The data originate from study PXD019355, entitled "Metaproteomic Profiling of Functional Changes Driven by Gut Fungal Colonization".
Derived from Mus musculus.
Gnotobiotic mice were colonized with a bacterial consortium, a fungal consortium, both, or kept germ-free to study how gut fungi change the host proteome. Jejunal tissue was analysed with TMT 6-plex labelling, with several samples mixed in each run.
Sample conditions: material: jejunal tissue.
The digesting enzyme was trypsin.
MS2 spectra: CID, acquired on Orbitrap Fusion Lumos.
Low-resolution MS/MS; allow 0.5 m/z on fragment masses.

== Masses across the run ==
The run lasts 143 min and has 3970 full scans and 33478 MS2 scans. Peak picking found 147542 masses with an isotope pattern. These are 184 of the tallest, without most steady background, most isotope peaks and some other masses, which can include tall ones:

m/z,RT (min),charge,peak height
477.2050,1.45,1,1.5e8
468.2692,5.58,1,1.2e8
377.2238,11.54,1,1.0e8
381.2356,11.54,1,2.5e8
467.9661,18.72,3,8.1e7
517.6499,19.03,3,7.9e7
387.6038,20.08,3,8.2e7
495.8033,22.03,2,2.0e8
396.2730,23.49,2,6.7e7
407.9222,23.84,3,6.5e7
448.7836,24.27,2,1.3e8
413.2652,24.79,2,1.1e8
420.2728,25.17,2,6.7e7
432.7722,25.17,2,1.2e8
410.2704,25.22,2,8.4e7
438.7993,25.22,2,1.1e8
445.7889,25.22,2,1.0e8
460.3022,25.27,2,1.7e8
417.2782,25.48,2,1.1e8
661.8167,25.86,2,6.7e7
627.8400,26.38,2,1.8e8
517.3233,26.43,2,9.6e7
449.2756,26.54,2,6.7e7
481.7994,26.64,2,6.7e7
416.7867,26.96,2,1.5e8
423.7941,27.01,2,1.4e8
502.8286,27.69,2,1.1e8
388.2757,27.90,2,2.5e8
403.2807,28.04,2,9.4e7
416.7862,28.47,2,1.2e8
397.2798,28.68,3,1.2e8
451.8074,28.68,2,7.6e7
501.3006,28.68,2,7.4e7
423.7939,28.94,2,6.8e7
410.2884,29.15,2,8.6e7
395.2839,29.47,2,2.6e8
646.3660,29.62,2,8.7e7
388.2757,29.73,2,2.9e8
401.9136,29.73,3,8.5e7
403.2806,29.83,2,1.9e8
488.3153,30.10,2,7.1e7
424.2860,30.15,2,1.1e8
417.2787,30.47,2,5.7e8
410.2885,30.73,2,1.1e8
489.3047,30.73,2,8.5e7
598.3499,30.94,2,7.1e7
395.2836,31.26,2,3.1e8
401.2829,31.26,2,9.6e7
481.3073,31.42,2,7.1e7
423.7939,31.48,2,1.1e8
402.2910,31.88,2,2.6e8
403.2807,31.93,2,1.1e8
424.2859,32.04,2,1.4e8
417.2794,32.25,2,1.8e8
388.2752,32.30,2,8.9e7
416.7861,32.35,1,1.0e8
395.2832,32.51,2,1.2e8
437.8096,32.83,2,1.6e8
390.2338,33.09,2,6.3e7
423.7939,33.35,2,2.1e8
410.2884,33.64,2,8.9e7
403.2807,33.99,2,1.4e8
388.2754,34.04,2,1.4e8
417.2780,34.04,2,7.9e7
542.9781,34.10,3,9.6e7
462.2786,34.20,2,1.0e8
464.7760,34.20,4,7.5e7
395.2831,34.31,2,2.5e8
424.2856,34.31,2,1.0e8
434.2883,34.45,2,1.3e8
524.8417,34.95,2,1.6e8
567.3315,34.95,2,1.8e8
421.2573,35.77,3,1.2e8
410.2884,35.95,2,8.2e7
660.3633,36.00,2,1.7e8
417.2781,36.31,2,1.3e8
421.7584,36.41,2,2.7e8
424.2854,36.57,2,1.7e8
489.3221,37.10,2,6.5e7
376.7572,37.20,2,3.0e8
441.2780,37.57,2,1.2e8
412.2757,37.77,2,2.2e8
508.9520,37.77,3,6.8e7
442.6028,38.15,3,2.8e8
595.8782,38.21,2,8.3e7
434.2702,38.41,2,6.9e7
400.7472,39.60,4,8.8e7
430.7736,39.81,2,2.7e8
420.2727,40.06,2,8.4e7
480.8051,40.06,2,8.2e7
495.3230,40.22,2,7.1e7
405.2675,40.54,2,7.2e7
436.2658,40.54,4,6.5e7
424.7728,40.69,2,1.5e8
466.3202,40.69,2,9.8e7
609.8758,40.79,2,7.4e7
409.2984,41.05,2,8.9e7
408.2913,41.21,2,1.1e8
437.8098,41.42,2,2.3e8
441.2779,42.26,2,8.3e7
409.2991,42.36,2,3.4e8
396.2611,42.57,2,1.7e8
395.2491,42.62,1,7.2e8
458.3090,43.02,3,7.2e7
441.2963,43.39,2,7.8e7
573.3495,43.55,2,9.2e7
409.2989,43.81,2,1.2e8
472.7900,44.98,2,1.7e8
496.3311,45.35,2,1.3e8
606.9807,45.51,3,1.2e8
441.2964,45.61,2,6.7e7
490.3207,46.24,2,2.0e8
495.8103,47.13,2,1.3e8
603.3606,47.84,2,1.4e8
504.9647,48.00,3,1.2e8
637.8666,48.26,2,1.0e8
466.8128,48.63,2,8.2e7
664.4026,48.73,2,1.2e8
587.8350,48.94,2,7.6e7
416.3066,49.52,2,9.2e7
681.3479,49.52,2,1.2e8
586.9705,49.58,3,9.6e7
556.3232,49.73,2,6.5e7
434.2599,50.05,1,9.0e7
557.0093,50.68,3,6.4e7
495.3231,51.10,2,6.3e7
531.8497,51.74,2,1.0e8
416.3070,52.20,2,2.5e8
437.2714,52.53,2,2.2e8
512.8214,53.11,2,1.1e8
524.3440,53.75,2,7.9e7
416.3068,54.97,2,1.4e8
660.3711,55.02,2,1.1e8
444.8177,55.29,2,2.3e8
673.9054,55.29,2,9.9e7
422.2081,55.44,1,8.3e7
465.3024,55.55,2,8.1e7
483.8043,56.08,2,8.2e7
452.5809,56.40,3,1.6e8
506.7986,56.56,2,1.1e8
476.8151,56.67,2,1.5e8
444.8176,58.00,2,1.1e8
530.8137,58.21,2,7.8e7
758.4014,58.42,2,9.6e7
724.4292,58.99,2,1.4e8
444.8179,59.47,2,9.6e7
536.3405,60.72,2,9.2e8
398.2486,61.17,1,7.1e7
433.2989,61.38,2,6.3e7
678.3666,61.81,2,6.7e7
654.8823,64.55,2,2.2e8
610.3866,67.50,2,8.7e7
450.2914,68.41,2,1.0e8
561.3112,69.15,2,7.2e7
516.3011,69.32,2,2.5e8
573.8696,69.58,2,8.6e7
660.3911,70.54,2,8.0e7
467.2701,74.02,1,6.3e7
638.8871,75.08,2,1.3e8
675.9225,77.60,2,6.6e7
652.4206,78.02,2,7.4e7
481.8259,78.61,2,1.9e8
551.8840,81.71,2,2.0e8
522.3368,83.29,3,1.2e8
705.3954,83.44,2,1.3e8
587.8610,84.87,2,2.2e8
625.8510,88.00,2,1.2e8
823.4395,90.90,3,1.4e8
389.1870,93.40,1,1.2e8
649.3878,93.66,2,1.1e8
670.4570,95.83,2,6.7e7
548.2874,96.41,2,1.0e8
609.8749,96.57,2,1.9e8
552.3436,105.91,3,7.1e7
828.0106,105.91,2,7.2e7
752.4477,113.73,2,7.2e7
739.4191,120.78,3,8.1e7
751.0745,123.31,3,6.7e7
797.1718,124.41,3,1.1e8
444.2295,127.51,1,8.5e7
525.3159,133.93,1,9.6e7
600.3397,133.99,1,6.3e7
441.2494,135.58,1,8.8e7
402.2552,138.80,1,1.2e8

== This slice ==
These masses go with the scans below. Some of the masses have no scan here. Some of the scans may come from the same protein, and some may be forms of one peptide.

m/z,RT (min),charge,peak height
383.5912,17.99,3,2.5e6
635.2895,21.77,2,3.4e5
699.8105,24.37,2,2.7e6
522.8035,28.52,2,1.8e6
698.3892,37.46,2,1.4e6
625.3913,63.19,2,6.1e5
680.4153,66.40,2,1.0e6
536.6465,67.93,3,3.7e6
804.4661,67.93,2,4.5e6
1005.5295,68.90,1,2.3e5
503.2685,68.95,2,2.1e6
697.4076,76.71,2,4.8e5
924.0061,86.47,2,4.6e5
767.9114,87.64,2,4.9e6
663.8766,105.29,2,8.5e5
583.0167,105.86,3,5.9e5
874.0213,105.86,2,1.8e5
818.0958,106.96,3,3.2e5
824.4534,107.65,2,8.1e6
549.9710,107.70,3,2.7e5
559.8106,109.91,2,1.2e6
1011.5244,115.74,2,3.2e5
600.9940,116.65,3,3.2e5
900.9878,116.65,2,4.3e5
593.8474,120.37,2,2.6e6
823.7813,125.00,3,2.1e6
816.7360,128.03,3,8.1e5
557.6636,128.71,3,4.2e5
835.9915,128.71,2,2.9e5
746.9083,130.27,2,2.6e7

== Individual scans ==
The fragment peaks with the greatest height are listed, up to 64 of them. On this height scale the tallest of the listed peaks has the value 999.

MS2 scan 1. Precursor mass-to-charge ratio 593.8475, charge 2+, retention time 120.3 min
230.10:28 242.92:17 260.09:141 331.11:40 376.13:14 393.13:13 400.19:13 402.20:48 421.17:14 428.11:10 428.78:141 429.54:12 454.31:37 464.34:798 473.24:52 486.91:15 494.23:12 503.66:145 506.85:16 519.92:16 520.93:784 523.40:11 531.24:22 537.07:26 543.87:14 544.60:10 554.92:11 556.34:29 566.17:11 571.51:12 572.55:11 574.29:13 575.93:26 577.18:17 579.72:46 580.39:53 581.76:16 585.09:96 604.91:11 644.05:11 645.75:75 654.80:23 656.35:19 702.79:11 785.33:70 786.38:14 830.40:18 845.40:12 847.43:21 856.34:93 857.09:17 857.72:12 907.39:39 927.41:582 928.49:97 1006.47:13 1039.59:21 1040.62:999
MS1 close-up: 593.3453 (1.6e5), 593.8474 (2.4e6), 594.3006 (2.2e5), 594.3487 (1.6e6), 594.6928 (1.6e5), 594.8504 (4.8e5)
Candidate sequences:
* (tmt)-LAELEAALQ (confidence 99%)
Matched peaks: 1040.62 b_8, 927.41 b_7, 260.09 y_2, 928.49 b_7 isotope, 585.09 precursor-H2O^2+, 856.34 b_6, 785.33 b_5, 402.20 y_4, 331.11 y_3, 531.24 y_5, 786.38 b_5 isotope

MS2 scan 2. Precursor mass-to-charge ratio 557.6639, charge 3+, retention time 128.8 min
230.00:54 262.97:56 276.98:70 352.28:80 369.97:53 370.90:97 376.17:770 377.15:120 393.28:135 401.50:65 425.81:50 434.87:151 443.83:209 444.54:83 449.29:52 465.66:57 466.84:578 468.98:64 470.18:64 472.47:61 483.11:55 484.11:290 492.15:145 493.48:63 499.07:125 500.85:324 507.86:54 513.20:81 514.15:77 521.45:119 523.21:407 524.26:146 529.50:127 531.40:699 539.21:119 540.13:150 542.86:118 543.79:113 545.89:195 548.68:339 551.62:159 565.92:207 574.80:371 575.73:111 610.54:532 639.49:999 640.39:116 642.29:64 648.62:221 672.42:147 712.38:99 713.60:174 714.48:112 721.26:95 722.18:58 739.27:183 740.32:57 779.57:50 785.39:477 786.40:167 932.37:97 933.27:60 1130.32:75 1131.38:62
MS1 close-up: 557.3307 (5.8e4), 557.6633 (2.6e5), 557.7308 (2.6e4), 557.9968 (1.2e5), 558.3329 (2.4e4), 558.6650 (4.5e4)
Candidate sequences:
* (tmt)-SLIELFESFK(tmt) (confidence 99%)
Matched peaks: 639.49 b_9-H2O^2+, 376.17 y_1, 531.40 b_7^2+, 466.84 b_6^2+, 785.39 b_5, 523.21 y_2, 574.80 b_8^2+, 648.62 b_9^2+, 443.83 y_5^2+, 565.92 b_8-H2O^2+, 739.27 y_4, 786.40 b_5 isotope, 551.62 precursor-H2O^3+, 434.87 y_5-H2O^2+, 672.42 b_4, 524.26 y_2 isotope, 393.28 b_5^2+, 377.15 y_1 isotope, 932.37 b_6, 721.26 y_4-H2O, 933.27 b_6 isotope, 722.18 y_4-H2O isotope, 740.32 y_4 isotope

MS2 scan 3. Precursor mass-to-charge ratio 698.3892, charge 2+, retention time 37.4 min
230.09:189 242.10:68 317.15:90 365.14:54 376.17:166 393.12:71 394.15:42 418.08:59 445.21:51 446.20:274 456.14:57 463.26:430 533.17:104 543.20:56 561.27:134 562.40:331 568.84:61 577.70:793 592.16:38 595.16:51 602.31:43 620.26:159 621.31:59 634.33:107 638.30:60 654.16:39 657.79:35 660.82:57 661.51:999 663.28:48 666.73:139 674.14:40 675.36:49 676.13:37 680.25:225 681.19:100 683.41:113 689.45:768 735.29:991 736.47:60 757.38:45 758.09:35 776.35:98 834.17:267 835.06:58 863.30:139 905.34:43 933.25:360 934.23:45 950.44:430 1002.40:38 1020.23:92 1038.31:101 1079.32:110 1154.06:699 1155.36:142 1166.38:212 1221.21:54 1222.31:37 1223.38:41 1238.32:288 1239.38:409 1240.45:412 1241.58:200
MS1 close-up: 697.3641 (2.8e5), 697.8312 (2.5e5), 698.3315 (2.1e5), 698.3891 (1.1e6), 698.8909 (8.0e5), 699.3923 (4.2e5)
Candidate sequences:
* (tmt)-SESSDVVSK(tmt) (confidence 99%)
Matched peaks: 661.51 y_4, 735.29 b_5, 689.45 precursor-H2O^2+, 950.44 y_7, 463.26 y_2, 933.25 b_7, 562.40 y_3, 446.20 b_2, 834.17 b_6, 376.17 y_1, 620.26 b_4, 863.30 y_6, 1079.32 y_8, 533.17 b_3, 776.35 y_5, 1020.23 b_8, 317.15 b_1, 736.47 b_5 isotope, 621.31 b_4 isotope, 418.08 a_2, 835.06 b_6 isotope, 445.21 y_2-H2O, 934.23 b_7 isotope, 905.34 a_7, 602.31 b_4-H2O, 1002.40 b_8-H2O

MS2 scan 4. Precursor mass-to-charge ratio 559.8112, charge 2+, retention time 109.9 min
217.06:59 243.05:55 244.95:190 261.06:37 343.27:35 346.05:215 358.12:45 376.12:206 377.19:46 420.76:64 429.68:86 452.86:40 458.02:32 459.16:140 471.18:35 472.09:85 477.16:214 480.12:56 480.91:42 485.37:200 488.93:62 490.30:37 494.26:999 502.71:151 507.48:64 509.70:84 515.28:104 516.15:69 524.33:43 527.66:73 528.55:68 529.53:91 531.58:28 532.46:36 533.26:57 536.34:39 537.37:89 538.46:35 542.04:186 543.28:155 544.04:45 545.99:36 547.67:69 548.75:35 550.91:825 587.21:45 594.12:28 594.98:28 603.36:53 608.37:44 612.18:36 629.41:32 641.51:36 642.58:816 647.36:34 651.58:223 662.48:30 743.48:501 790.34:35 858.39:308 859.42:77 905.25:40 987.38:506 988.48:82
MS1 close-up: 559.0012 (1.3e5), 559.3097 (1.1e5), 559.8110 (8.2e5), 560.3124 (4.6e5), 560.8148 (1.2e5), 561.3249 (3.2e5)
Candidate sequences:
* (tmt)-LEGLTDEI (confidence 99%)
Matched peaks: 550.91 precursor-H2O^2+, 642.58 b_4, 987.38 b_7, 743.48 b_5, 858.39 b_6, 477.16 y_4, 376.12 y_3, 459.16 y_4-H2O, 529.53 b_3, 472.09 b_2, 988.48 b_7 isotope, 859.42 b_6 isotope, 243.05 y_2-H2O, 377.19 y_3 isotope, 358.12 y_3-H2O, 261.06 y_2, 343.27 b_1, 647.36 y_6, 629.41 y_6-H2O

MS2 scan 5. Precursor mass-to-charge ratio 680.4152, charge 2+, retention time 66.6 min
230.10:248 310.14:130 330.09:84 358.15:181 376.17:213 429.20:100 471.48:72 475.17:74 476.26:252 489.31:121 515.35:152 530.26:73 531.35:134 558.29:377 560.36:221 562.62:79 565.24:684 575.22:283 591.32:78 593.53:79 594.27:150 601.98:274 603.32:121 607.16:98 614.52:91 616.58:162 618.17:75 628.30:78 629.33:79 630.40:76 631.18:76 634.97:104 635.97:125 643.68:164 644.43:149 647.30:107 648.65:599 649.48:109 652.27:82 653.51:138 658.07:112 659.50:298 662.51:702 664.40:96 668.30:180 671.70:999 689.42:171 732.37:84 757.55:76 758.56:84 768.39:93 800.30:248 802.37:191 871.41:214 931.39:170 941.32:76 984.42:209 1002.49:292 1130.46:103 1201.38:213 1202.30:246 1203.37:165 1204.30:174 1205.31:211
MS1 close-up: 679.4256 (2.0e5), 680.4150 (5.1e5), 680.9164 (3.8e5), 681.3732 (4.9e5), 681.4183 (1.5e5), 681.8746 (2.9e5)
Candidate sequences:
* (tmt)-QAEIEALK(tmt) (confidence 99%)
Matched peaks: 671.70 precursor-H2O^2+, 558.29 b_3, 1002.49 y_7, 800.30 b_5, 560.36 y_3, 871.41 b_6, 376.17 y_1, 984.42 b_7, 802.37 y_5, 358.15 b_1, 689.42 y_4, 931.39 y_6, 489.31 y_2, 429.20 b_2, 330.09 a_1, 530.26 a_3

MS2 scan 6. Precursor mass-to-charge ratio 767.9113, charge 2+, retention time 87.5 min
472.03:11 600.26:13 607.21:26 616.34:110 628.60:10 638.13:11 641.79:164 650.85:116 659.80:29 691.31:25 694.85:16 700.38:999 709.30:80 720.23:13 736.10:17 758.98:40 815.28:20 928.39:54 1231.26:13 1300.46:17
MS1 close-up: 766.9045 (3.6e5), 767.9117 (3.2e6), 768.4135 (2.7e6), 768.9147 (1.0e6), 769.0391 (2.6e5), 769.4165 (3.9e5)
Candidate sequences:
* (tmt)-ELQSQISDTSVV (confidence 90%)
Matched peaks: 928.39 b_6, 758.98 precursor-H2O^2+, 607.21 y_6, 815.28 b_5, 600.26 b_3

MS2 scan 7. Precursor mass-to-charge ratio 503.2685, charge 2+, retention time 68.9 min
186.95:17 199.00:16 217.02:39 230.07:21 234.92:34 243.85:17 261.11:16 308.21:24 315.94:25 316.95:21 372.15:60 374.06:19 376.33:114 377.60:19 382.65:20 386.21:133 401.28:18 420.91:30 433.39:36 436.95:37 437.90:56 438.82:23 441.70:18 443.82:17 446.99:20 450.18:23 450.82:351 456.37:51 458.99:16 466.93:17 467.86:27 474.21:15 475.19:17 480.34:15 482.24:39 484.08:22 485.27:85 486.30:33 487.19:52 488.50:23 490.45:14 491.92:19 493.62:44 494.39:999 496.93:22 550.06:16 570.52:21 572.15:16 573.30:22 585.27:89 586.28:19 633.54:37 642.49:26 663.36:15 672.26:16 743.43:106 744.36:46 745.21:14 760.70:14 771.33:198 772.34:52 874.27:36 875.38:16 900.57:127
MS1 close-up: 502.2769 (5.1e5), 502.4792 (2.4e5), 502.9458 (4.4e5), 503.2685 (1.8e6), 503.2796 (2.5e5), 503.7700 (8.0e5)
Candidate sequences:
* (tmt)-LLEGEES (confidence 99%)
Matched peaks: 494.39 precursor-H2O^2+, 771.33 b_5, 900.57 b_6, 743.43 a_5, 585.27 b_3, 772.34 b_5 isotope, 456.37 b_2, 217.02 y_2-H2O, 234.92 y_2, 420.91 y_4, 642.49 b_4, 586.28 b_3 isotope

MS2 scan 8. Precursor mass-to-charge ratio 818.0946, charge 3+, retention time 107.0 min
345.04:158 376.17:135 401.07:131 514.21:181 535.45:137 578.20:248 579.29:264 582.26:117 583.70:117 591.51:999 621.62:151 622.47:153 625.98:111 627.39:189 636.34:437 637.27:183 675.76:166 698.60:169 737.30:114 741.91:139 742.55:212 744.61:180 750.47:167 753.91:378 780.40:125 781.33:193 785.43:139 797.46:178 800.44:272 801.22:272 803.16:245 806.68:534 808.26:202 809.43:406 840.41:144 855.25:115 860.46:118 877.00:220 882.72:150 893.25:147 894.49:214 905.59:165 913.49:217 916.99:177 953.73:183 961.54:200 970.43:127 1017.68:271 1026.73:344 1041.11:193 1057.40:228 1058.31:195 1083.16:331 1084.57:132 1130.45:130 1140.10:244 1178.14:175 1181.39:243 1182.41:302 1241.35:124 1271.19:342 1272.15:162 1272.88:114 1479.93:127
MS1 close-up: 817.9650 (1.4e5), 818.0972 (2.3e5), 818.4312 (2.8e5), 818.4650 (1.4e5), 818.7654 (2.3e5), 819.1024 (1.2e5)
Candidate sequences:
* (tmt)-VFESTC(cam)SSGSPGSNQALLLLR (confidence 90%)
Matched peaks: 591.51 y_11^2+, 636.34 b_10^2+, 809.43 y_7-NH3, 1026.73 b_18^2+, 1083.16 b_19^2+, 1017.68 b_18-H2O^2+, 913.49 b_16^2+, 627.39 y_5, 514.21 y_4 or y_9^2+, 698.60 y_6, 750.47 y_15^2+, 1084.57 y_10, 970.43 b_17^2+

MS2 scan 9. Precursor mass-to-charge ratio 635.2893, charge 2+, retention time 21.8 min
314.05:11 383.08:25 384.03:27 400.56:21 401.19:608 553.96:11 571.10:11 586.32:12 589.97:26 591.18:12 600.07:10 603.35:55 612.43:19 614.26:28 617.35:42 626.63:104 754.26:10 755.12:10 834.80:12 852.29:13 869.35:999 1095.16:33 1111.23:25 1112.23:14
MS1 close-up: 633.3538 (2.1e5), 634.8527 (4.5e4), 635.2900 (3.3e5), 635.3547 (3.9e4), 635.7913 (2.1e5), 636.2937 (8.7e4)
Candidate sequences:
* (tmt)-SNC(cam)YDPER (confidence 98%)
Matched peaks: 869.35 b_5, 401.19 y_3, 384.03 y_3-NH3, 383.08 y_3-H2O, 852.29 b_5-NH3, 754.26 b_4

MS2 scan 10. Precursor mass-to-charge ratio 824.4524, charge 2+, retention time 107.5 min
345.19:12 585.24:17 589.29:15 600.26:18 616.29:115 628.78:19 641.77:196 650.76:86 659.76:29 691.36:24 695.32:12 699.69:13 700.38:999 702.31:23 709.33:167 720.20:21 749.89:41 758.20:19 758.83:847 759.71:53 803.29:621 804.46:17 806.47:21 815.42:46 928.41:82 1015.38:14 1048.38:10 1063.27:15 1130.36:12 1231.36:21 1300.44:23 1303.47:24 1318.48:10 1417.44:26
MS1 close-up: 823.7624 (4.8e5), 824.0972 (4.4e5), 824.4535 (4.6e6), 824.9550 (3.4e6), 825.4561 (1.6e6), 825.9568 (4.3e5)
Relative to scan 6, this peptide measures about 113.08 Da heavier. The peaks in common include that scan's b_3 and b_6. Moved by the same mass: that scan's y_6 to 720.20 (y_7 here).
Candidate sequences:
* (tmt)-ELQSQISDTSVVL (confidence 90%)
Matched peaks: 928.41 b_6, 1417.44 b_11, 702.31 y_7-H2O, 1300.44 b_10-H2O, 1231.36 b_9, 720.20 y_7, 600.26 b_3, 1015.38 b_7, 1130.36 b_8, 1318.48 b_10

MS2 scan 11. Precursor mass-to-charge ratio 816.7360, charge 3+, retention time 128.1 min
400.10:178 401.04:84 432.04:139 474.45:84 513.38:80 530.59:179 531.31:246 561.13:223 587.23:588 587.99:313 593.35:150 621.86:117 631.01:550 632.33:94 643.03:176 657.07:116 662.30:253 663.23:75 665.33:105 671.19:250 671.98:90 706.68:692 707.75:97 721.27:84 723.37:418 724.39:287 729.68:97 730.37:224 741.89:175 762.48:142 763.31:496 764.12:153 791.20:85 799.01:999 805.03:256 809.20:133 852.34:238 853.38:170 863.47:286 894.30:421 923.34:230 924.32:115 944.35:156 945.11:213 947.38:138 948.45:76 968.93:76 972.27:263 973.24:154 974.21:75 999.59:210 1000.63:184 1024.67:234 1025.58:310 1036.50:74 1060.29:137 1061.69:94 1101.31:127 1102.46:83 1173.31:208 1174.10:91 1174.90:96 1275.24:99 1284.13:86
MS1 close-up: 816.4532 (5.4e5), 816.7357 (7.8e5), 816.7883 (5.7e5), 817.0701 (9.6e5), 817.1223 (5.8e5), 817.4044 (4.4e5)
Candidate sequences:
* (tmt)-AMTVWELISSEYFTEEQR (confidence 90%)
Matched peaks: 587.23 b_8^2+, 631.01 b_9^2+, 894.30 b_13^2+, 972.27 y_7, 662.30 y_5, 561.13 y_4, 944.35 b_14^2+, 973.24 y_7 isotope, 432.04 y_3 or b_2, 947.38 b_6, 1060.29 b_7, 809.20 y_6, 1101.31 y_8, 621.86 b_9-H2O^2+, 1275.24 y_10, 632.33 b_4, 791.20 y_6-H2O, 1102.46 y_8 isotope, 948.45 b_6 isotope, 663.23 y_5 isotope

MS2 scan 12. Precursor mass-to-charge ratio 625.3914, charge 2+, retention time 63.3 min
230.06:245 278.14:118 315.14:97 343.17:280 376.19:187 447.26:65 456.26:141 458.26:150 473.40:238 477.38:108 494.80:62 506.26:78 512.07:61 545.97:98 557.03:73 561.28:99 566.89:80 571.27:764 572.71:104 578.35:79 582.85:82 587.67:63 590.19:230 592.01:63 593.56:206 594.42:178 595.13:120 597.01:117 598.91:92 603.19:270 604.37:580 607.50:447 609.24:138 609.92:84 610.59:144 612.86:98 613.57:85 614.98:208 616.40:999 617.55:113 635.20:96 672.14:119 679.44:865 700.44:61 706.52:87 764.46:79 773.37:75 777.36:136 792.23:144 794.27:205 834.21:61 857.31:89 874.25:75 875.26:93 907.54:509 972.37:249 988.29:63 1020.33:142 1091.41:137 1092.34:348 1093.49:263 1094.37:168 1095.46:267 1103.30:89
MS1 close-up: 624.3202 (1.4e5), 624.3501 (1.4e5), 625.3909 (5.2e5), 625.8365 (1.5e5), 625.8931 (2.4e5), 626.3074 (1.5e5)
Candidate sequences:
* (tmt)-ILDTTTK(tmt) (confidence 99%)
Matched peaks: 616.40 precursor-H2O^2+, 679.44 y_4, 571.27 b_3, 907.54 y_6, 343.17 b_1, 794.27 y_5, 376.19 y_1, 456.26 b_2, 777.36 y_5-NH3, 477.38 y_2, 561.28 y_3-NH3, 315.14 a_1, 578.35 y_3, 773.37 b_5, 874.25 b_6

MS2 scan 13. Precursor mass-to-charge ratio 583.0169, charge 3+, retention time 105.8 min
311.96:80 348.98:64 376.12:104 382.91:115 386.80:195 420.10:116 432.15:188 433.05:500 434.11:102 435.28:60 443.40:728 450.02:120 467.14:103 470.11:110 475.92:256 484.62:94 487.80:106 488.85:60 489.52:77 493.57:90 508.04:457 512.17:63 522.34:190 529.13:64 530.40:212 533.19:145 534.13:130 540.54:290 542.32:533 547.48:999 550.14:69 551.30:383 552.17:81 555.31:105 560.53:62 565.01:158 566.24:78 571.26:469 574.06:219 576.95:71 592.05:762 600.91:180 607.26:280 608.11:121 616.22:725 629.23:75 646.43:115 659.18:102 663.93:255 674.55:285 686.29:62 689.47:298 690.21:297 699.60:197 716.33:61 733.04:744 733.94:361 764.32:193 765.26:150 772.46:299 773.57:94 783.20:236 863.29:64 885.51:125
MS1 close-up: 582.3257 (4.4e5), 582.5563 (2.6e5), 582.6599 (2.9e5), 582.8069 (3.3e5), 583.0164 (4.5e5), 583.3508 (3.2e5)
Candidate sequences:
* (tmt)-ASVTALIESVNGK(tmt) (confidence 99%)
Matched peaks: 547.48 y_3, 592.05 b_10-H2O^2+, 443.40 b_7^2+, 542.32 b_9-H2O^2+, 433.05 y_2, 508.04 b_8^2+, 551.30 b_9^2+, 772.46 b_6, 386.80 b_6^2+, 600.91 b_10^2+, 885.51 b_7, 646.43 y_4, 376.12 y_1, 434.11 y_2 isotope, 773.57 b_6 isotope, 686.29 b_12^2+, 716.33 y_5-NH3

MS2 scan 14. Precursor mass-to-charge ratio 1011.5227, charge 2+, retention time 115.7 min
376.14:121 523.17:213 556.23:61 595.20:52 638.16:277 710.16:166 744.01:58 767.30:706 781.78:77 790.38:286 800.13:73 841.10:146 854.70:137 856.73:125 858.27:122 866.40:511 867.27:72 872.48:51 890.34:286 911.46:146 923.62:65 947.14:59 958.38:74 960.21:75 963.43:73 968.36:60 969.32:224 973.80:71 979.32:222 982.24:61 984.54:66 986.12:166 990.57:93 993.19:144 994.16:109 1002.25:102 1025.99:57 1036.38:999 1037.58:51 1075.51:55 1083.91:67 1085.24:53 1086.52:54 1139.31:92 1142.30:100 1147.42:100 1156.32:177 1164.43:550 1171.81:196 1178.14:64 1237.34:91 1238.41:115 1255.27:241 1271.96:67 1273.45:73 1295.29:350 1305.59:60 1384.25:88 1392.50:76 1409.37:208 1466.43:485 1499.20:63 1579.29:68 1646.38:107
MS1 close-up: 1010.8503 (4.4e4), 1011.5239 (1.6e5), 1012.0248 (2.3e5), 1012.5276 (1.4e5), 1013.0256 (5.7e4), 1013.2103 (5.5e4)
Candidate sequences:
* LEAELGNMQGLVEDFK(tmt) (confidence 99%)
Matched peaks: 1036.38 y_7, 767.30 y_4, 1164.43 y_8, 866.40 y_5, 1466.43 y_11, 1295.29 y_9, 890.34 y_14^2+, 790.38 y_12^2+, 638.16 y_3, 1255.27 b_12, 969.32 b_9-NH3, 979.32 y_6, 523.17 y_2, 1409.37 y_10, 1156.32 b_11, 710.16 b_7-NH3, 986.12 b_9, 841.10 b_8-NH3, 854.70 y_13^2+, 858.27 b_8, 376.14 y_1, 1238.41 b_12-NH3, 1646.38 b_15, 1002.25 precursor-H2O^2+, 1147.42 y_8-NH3, 1139.31 b_11-NH3, 1237.34 b_12-H2O, 1384.25 b_13, 1392.50 y_10-NH3, 958.38 a_9, 867.27 y_5 isotope, 556.23 b_5, 968.36 b_9-H2O, 595.20 b_6-H2O

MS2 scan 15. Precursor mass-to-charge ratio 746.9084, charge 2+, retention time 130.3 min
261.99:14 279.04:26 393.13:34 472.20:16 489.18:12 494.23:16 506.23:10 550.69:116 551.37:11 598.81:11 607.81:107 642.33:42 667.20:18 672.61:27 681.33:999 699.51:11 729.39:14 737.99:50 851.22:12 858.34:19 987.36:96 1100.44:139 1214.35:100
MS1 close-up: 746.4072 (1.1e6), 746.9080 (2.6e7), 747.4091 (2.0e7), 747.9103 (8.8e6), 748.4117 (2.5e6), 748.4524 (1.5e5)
Relative to scan 4, this peptide measures about 374.19 Da heavier. The peaks in common include scan 4's b_2, b_4, b_6 and b_7.
Candidate sequences:
* (tmt)-LEGLTDEINFL (confidence 99%)
Matched peaks: 1100.44 b_8, 1214.35 b_9, 987.36 b_7, 737.99 precursor-H2O^2+, 642.33 b_4, 393.13 y_3, 279.04 y_2, 858.34 b_6, 472.20 b_2, 489.18 y_4-NH3, 506.23 y_4

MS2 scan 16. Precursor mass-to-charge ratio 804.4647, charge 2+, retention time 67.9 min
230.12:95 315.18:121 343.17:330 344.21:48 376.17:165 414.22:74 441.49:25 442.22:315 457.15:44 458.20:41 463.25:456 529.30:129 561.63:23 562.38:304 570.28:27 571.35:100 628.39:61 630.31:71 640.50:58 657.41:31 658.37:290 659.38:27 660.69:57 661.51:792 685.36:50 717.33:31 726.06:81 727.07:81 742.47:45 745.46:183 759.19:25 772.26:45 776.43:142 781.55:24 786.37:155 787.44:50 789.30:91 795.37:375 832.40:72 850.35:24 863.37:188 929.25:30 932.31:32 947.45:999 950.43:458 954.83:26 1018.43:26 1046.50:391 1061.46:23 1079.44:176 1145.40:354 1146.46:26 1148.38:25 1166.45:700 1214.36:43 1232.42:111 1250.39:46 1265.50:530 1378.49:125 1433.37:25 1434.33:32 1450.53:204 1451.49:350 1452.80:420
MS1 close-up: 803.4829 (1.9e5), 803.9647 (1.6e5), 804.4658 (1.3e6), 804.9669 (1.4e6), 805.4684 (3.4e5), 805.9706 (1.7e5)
Relative to scan 3, the neutral mass is about 212.15 Da heavier. The peaks in common include that scan's y_1, y_2, y_3, y_4, y_5, y_6, y_7 and y_8. Moved by the same mass: scan 3's b_1 to 529.30 (b_3 here), b_2 to 658.37 (b_4 here), b_3 to 745.46 (b_5 here), b_4 to 832.40 (b_6 here), b_5 to 947.45 (b_7 here).
Candidate sequences:
* (tmt)-LVSESSDVVSK(tmt) (confidence 99%)
Matched peaks: 947.45 b_7, 661.51 y_4, 1166.45 y_9, 1265.50 y_10, 950.43 y_7, 463.25 y_2, 1046.50 b_8, 795.37 precursor-H2O^2+, 343.17 b_1, 442.22 b_2, 562.38 y_3, 658.37 b_4, 863.37 y_6, 745.46 b_5, 1079.44 y_8, 376.17 y_1, 776.43 y_5, 529.30 b_3, 315.18 a_1, 414.22 a_2, 832.40 b_6, 630.31 a_4, 717.33 a_5, 659.38 b_4 isotope, 1018.43 a_8, 1061.46 y_8-H2O

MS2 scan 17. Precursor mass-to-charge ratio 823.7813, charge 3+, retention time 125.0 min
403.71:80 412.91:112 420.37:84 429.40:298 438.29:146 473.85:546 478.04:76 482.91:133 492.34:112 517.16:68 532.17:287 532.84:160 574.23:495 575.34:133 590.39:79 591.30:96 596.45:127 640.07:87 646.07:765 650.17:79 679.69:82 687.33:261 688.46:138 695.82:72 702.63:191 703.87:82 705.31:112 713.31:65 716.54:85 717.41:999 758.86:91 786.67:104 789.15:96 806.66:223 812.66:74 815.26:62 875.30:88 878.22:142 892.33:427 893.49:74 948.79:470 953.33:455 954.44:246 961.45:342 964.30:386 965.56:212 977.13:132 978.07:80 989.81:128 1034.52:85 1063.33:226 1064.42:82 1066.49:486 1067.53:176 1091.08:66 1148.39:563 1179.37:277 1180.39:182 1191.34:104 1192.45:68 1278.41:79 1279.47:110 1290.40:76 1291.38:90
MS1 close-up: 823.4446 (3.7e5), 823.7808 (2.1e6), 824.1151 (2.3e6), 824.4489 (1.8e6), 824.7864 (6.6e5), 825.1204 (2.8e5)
Candidate sequences:
* (tmt)-FDVNTSAVQVLIEHIGNLDR (confidence 99%)
Matched peaks: 646.07 b_10^2+, 1148.39 b_19^2+, 574.23 y_5, 1066.49 y_9, 948.79 b_15^2+, 953.33 y_8, 892.33 b_14^2+, 964.30 b_7, 1179.37 y_10, 687.33 y_6, 954.44 y_8 isotope, 1063.33 b_8, 702.63 b_11^2+, 1180.39 y_10 isotope, 1067.53 y_9 isotope, 688.46 y_6 isotope, 575.34 y_5 isotope, 977.13 b_16^2+, 989.81 y_18^2+, 705.31 b_4, 412.91 y_7^2+, 492.34 b_2, 1191.34 b_9, 591.30 b_3, 789.15 y_14^2+, 758.86 b_12^2+, 875.30 b_6-H2O, 640.07 y_11^2+, 1064.42 b_8 isotope, 590.39 y_10^2+, 1278.41 y_11, 1290.40 b_10, 1192.45 b_9 isotope, 517.16 y_4, 1091.08 b_18^2+

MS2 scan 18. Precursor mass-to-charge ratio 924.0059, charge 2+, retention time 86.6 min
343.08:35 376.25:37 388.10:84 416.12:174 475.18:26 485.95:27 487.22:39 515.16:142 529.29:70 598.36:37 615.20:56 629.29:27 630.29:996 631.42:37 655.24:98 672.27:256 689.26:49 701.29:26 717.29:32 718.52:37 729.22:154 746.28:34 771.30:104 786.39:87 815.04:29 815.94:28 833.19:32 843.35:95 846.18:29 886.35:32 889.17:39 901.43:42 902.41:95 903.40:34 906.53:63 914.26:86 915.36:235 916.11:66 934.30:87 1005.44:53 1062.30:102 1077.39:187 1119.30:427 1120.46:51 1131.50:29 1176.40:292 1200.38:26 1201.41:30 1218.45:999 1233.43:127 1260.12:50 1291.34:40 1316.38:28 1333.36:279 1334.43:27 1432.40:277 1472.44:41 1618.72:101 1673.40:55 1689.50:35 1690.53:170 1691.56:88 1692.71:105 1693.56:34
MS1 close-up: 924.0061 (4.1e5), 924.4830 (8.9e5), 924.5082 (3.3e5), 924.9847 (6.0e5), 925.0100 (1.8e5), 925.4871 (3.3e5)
Candidate sequences:
* (tmt)-GGAAC(cam)ARAM(ox)ARLGALR (confidence 75%)
Matched peaks: 416.12 y_4, 529.29 y_5, 689.26 a_6, 886.35 y_8-NH3, 717.29 b_6, 629.29 b_5-NH3

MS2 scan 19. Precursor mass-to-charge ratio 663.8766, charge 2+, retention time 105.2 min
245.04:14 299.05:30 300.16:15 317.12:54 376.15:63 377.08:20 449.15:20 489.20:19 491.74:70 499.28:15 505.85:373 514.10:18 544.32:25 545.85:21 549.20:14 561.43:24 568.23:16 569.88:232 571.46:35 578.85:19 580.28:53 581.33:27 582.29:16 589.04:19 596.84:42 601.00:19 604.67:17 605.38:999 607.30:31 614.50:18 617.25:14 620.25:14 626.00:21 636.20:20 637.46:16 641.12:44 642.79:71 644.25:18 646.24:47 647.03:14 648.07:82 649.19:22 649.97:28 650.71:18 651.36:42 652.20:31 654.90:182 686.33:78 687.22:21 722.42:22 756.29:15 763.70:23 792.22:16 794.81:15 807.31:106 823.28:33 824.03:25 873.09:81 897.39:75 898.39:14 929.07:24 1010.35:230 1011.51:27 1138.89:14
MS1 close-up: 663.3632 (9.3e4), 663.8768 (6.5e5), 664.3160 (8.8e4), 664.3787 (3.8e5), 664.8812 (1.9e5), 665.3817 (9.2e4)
Candidate sequences:
* (tmt)-LEVDPNIQAV (confidence 99%)
Matched peaks: 1010.35 b_7, 654.90 precursor-H2O^2+, 686.33 b_4, 897.39 b_6, 317.12 y_3, 571.46 b_3, 299.05 y_3-H2O, 1011.51 b_7 isotope, 544.32 y_5, 687.22 b_4 isotope, 898.39 b_6 isotope

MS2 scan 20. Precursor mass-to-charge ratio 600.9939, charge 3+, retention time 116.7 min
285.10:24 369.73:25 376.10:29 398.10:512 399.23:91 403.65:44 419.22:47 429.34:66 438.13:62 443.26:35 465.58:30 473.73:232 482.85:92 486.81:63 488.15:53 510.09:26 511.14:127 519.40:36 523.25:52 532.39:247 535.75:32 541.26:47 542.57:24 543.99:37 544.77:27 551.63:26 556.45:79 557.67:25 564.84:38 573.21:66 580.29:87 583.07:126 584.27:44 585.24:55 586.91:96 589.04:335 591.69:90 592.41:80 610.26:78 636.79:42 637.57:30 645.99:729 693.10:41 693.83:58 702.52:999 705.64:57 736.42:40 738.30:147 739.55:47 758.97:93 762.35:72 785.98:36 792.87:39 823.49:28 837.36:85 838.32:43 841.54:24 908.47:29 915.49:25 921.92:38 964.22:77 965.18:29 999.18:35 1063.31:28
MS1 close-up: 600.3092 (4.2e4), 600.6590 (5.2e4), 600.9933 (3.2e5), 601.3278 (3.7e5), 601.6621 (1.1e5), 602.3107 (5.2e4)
Compared with scan 17, this peptide measures about 668.36 Da lighter. Shared peaks include that scan's b_10^2+, b_11^2+ and b_12^2+. Shifted by that mass: that scan's y_8 to 285.10 (y_2 here), y_9 to 398.10 (y_3 here), y_10 to 511.14 (y_4 here), y_11 to 610.26 (y_5 here).
Candidate sequences:
* (tmt)-FDVNTSAVQVLIEH (confidence 99%)
Matched peaks: 702.52 b_11^2+, 645.99 b_10^2+, 398.10 y_3, 532.39 b_8^2+, 473.73 b_7-H2O^2+, 738.30 y_6, 511.14 y_4, 758.97 b_12^2+, 482.85 b_7^2+, 399.23 y_3 isotope, 837.36 y_7, 610.26 y_5, 573.21 b_3-H2O, 419.22 y_7^2+, 838.32 y_7 isotope, 908.47 y_8, 285.10 y_2

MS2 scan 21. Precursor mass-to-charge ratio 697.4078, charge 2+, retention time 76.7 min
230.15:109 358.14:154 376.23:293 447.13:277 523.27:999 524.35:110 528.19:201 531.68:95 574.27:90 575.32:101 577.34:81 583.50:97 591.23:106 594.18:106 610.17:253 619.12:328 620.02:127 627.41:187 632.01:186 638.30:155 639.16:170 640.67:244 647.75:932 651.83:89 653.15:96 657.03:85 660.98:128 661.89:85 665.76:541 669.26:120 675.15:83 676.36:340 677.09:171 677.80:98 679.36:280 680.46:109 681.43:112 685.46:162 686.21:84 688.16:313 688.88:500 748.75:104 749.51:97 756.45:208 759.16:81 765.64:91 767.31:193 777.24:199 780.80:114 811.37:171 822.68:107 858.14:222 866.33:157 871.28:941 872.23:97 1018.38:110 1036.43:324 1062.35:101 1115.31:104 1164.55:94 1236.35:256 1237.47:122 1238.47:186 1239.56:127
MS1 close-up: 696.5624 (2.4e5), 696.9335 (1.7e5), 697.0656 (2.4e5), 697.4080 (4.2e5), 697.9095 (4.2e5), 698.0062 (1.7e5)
Relative to scan 14, this peptide measures about 628.23 Da lighter. Recurring here: that scan's y_1, y_2, y_3, y_4, y_5 and y_7. Shifted by that mass: that scan's b_9 to 358.14 (b_1 here), b_11 to 528.19 (b_3 here), b_12 to 627.41 (b_4 here), b_13 to 756.45 (b_5 here), b_15 to 1018.38 (b_7 here).
Candidate sequences:
* (tmt)-QGLVEDFK(tmt) (confidence 99%)
Matched peaks: 523.27 y_2, 871.28 b_6, 1036.43 y_7, 688.16 precursor-H2O^2+, 376.23 y_1, 756.45 b_5, 528.19 b_3, 767.31 y_4, 627.41 b_4, 866.33 y_5, 638.30 y_3, 358.14 b_1, 524.35 y_2 isotope, 1018.38 b_7, 872.23 b_6 isotope

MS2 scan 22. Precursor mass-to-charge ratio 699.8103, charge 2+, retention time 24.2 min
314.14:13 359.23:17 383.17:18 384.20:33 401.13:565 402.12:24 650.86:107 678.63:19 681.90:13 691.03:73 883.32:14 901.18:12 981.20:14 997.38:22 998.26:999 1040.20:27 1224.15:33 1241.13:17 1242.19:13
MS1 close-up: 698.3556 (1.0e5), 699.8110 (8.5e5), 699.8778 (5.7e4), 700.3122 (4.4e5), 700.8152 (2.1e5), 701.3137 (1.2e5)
Compared with scan 9, this peptide measures about 129.04 Da heavier. Shared peaks include scan 9's y_3. Shifted by that mass: that scan's b_4 to 883.32 (b_5 here), b_5 to 998.26 (b_6 here).
Candidate sequences:
* (tmt)-ESNC(cam)YDPER (confidence 99%)
Matched peaks: 998.26 b_6, 401.13 y_3, 1224.15 b_8, 384.20 y_3-NH3, 1040.20 y_8, 402.12 y_3 isotope, 883.32 b_5

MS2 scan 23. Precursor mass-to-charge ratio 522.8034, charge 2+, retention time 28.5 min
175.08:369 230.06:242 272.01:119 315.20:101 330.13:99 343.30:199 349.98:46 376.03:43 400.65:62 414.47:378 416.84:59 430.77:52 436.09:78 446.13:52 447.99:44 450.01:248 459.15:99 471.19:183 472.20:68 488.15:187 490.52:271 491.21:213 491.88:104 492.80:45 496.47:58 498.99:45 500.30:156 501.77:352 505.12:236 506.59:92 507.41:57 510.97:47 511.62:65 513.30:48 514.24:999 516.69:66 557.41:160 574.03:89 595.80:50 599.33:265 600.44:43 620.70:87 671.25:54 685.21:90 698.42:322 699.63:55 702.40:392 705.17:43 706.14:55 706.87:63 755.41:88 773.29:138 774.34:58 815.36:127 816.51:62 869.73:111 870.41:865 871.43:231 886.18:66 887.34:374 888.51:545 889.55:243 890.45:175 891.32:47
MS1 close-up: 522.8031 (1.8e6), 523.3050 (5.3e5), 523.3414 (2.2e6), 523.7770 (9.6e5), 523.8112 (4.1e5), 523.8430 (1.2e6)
Candidate sequences:
* (tmt)-IQQVGDR (confidence 99%)
Matched peaks: 514.24 precursor-H2O^2+, 870.41 b_6, 702.40 y_6, 175.08 y_1, 698.42 b_4, 599.33 b_3, 871.43 b_6 isotope, 343.30 b_1, 471.19 b_2, 272.01 y_2-H2O, 315.20 a_1, 330.13 y_3-NH3, 755.41 b_5, 472.20 b_2 isotope, 446.13 y_4, 600.44 b_3 isotope

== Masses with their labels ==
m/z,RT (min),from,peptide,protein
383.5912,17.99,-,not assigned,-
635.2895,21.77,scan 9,(tmt)-SNC(cam)YDPER,Cltc
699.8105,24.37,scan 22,(tmt)-ESNC(cam)YDPER,Cltc
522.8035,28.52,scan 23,(tmt)-IQQVGDR,Cltc
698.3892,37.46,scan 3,(tmt)-SESSDVVSK(tmt),Krt8 (or a close relative)
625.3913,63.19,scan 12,(tmt)-ILDTTTK(tmt),Clca1
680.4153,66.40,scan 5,(tmt)-QAEIEALK(tmt),Krt8 (or a close relative)
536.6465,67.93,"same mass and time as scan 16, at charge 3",(tmt)-LVSESSDVVSK(tmt),Krt8 (or a close relative)
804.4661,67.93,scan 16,(tmt)-LVSESSDVVSK(tmt),Krt8 (or a close relative)
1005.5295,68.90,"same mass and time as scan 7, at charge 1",(tmt)-LLEGEES,Krt8 (or a close relative)
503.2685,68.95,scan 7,(tmt)-LLEGEES,Krt8 (or a close relative)
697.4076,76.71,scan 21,(tmt)-QGLVEDFK(tmt),Krt8 (or a close relative)
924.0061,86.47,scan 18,(tmt)-GGAAC(cam)ARAM(ox)ARLGALR (uncertain),-
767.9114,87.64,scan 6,(tmt)-ELQSQISDTSVV,Krt8 (or a close relative)
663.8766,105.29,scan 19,(tmt)-LEVDPNIQAV,Krt8 (or a close relative)
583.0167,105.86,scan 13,(tmt)-ASVTALIESVNGK(tmt),Clca1
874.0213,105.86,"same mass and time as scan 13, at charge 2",(tmt)-ASVTALIESVNGK(tmt),Clca1
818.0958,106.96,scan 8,(tmt)-VFESTC(cam)SSGSPGSNQALLLLR,Lrpprc
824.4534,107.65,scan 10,(tmt)-ELQSQISDTSVVL,Krt8 (or a close relative)
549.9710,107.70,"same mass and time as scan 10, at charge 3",(tmt)-ELQSQISDTSVVL,Krt8 (or a close relative)
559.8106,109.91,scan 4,(tmt)-LEGLTDEI,Krt8 (or a close relative)
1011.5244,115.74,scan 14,LEAELGNMQGLVEDFK(tmt),Krt8 (or a close relative)
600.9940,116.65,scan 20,(tmt)-FDVNTSAVQVLIEH,Cltc
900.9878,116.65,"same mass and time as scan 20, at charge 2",(tmt)-FDVNTSAVQVLIEH,Cltc
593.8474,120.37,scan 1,(tmt)-LAELEAALQ,Krt8 (or a close relative)
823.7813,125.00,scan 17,(tmt)-FDVNTSAVQVLIEHIGNLDR,Cltc
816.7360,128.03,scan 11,(tmt)-AMTVWELISSEYFTEEQR,Plec
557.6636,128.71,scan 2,(tmt)-SLIELFESFK(tmt),Cltc
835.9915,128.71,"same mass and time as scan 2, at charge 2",(tmt)-SLIELFESFK(tmt),Cltc
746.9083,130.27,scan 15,(tmt)-LEGLTDEINFL,Krt8 (or a close relative)

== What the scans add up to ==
- Scans 1, 3, 4, 5, 6, 7, 10, 14, 15, 16, 19 and 21: 12 peptides of Keratin, type II cytoskeletal 8 (Krt8, P11679). These scans cover residues 84-93, 167-182, 220-230, 240-252, 324-331, 359-367, 400-406 and 480-490 of its 490 residues. 3 of the peptides could also come from a close relative.
- Scans 2, 9, 17, 20, 22 and 23: 6 peptides of Clathrin heavy chain 1 (Cltc, Q68FD5). These scans cover residues 697-706, 750-758, 1075-1094 and 1198-1204 of its 1675 residues.
- Scans 12 and 13: 2 peptides of Calcium-activated chloride channel regulator 1 (Clca1, Q9D7Z6). These scans cover residues 544-550 and 625-637 of its 913 residues.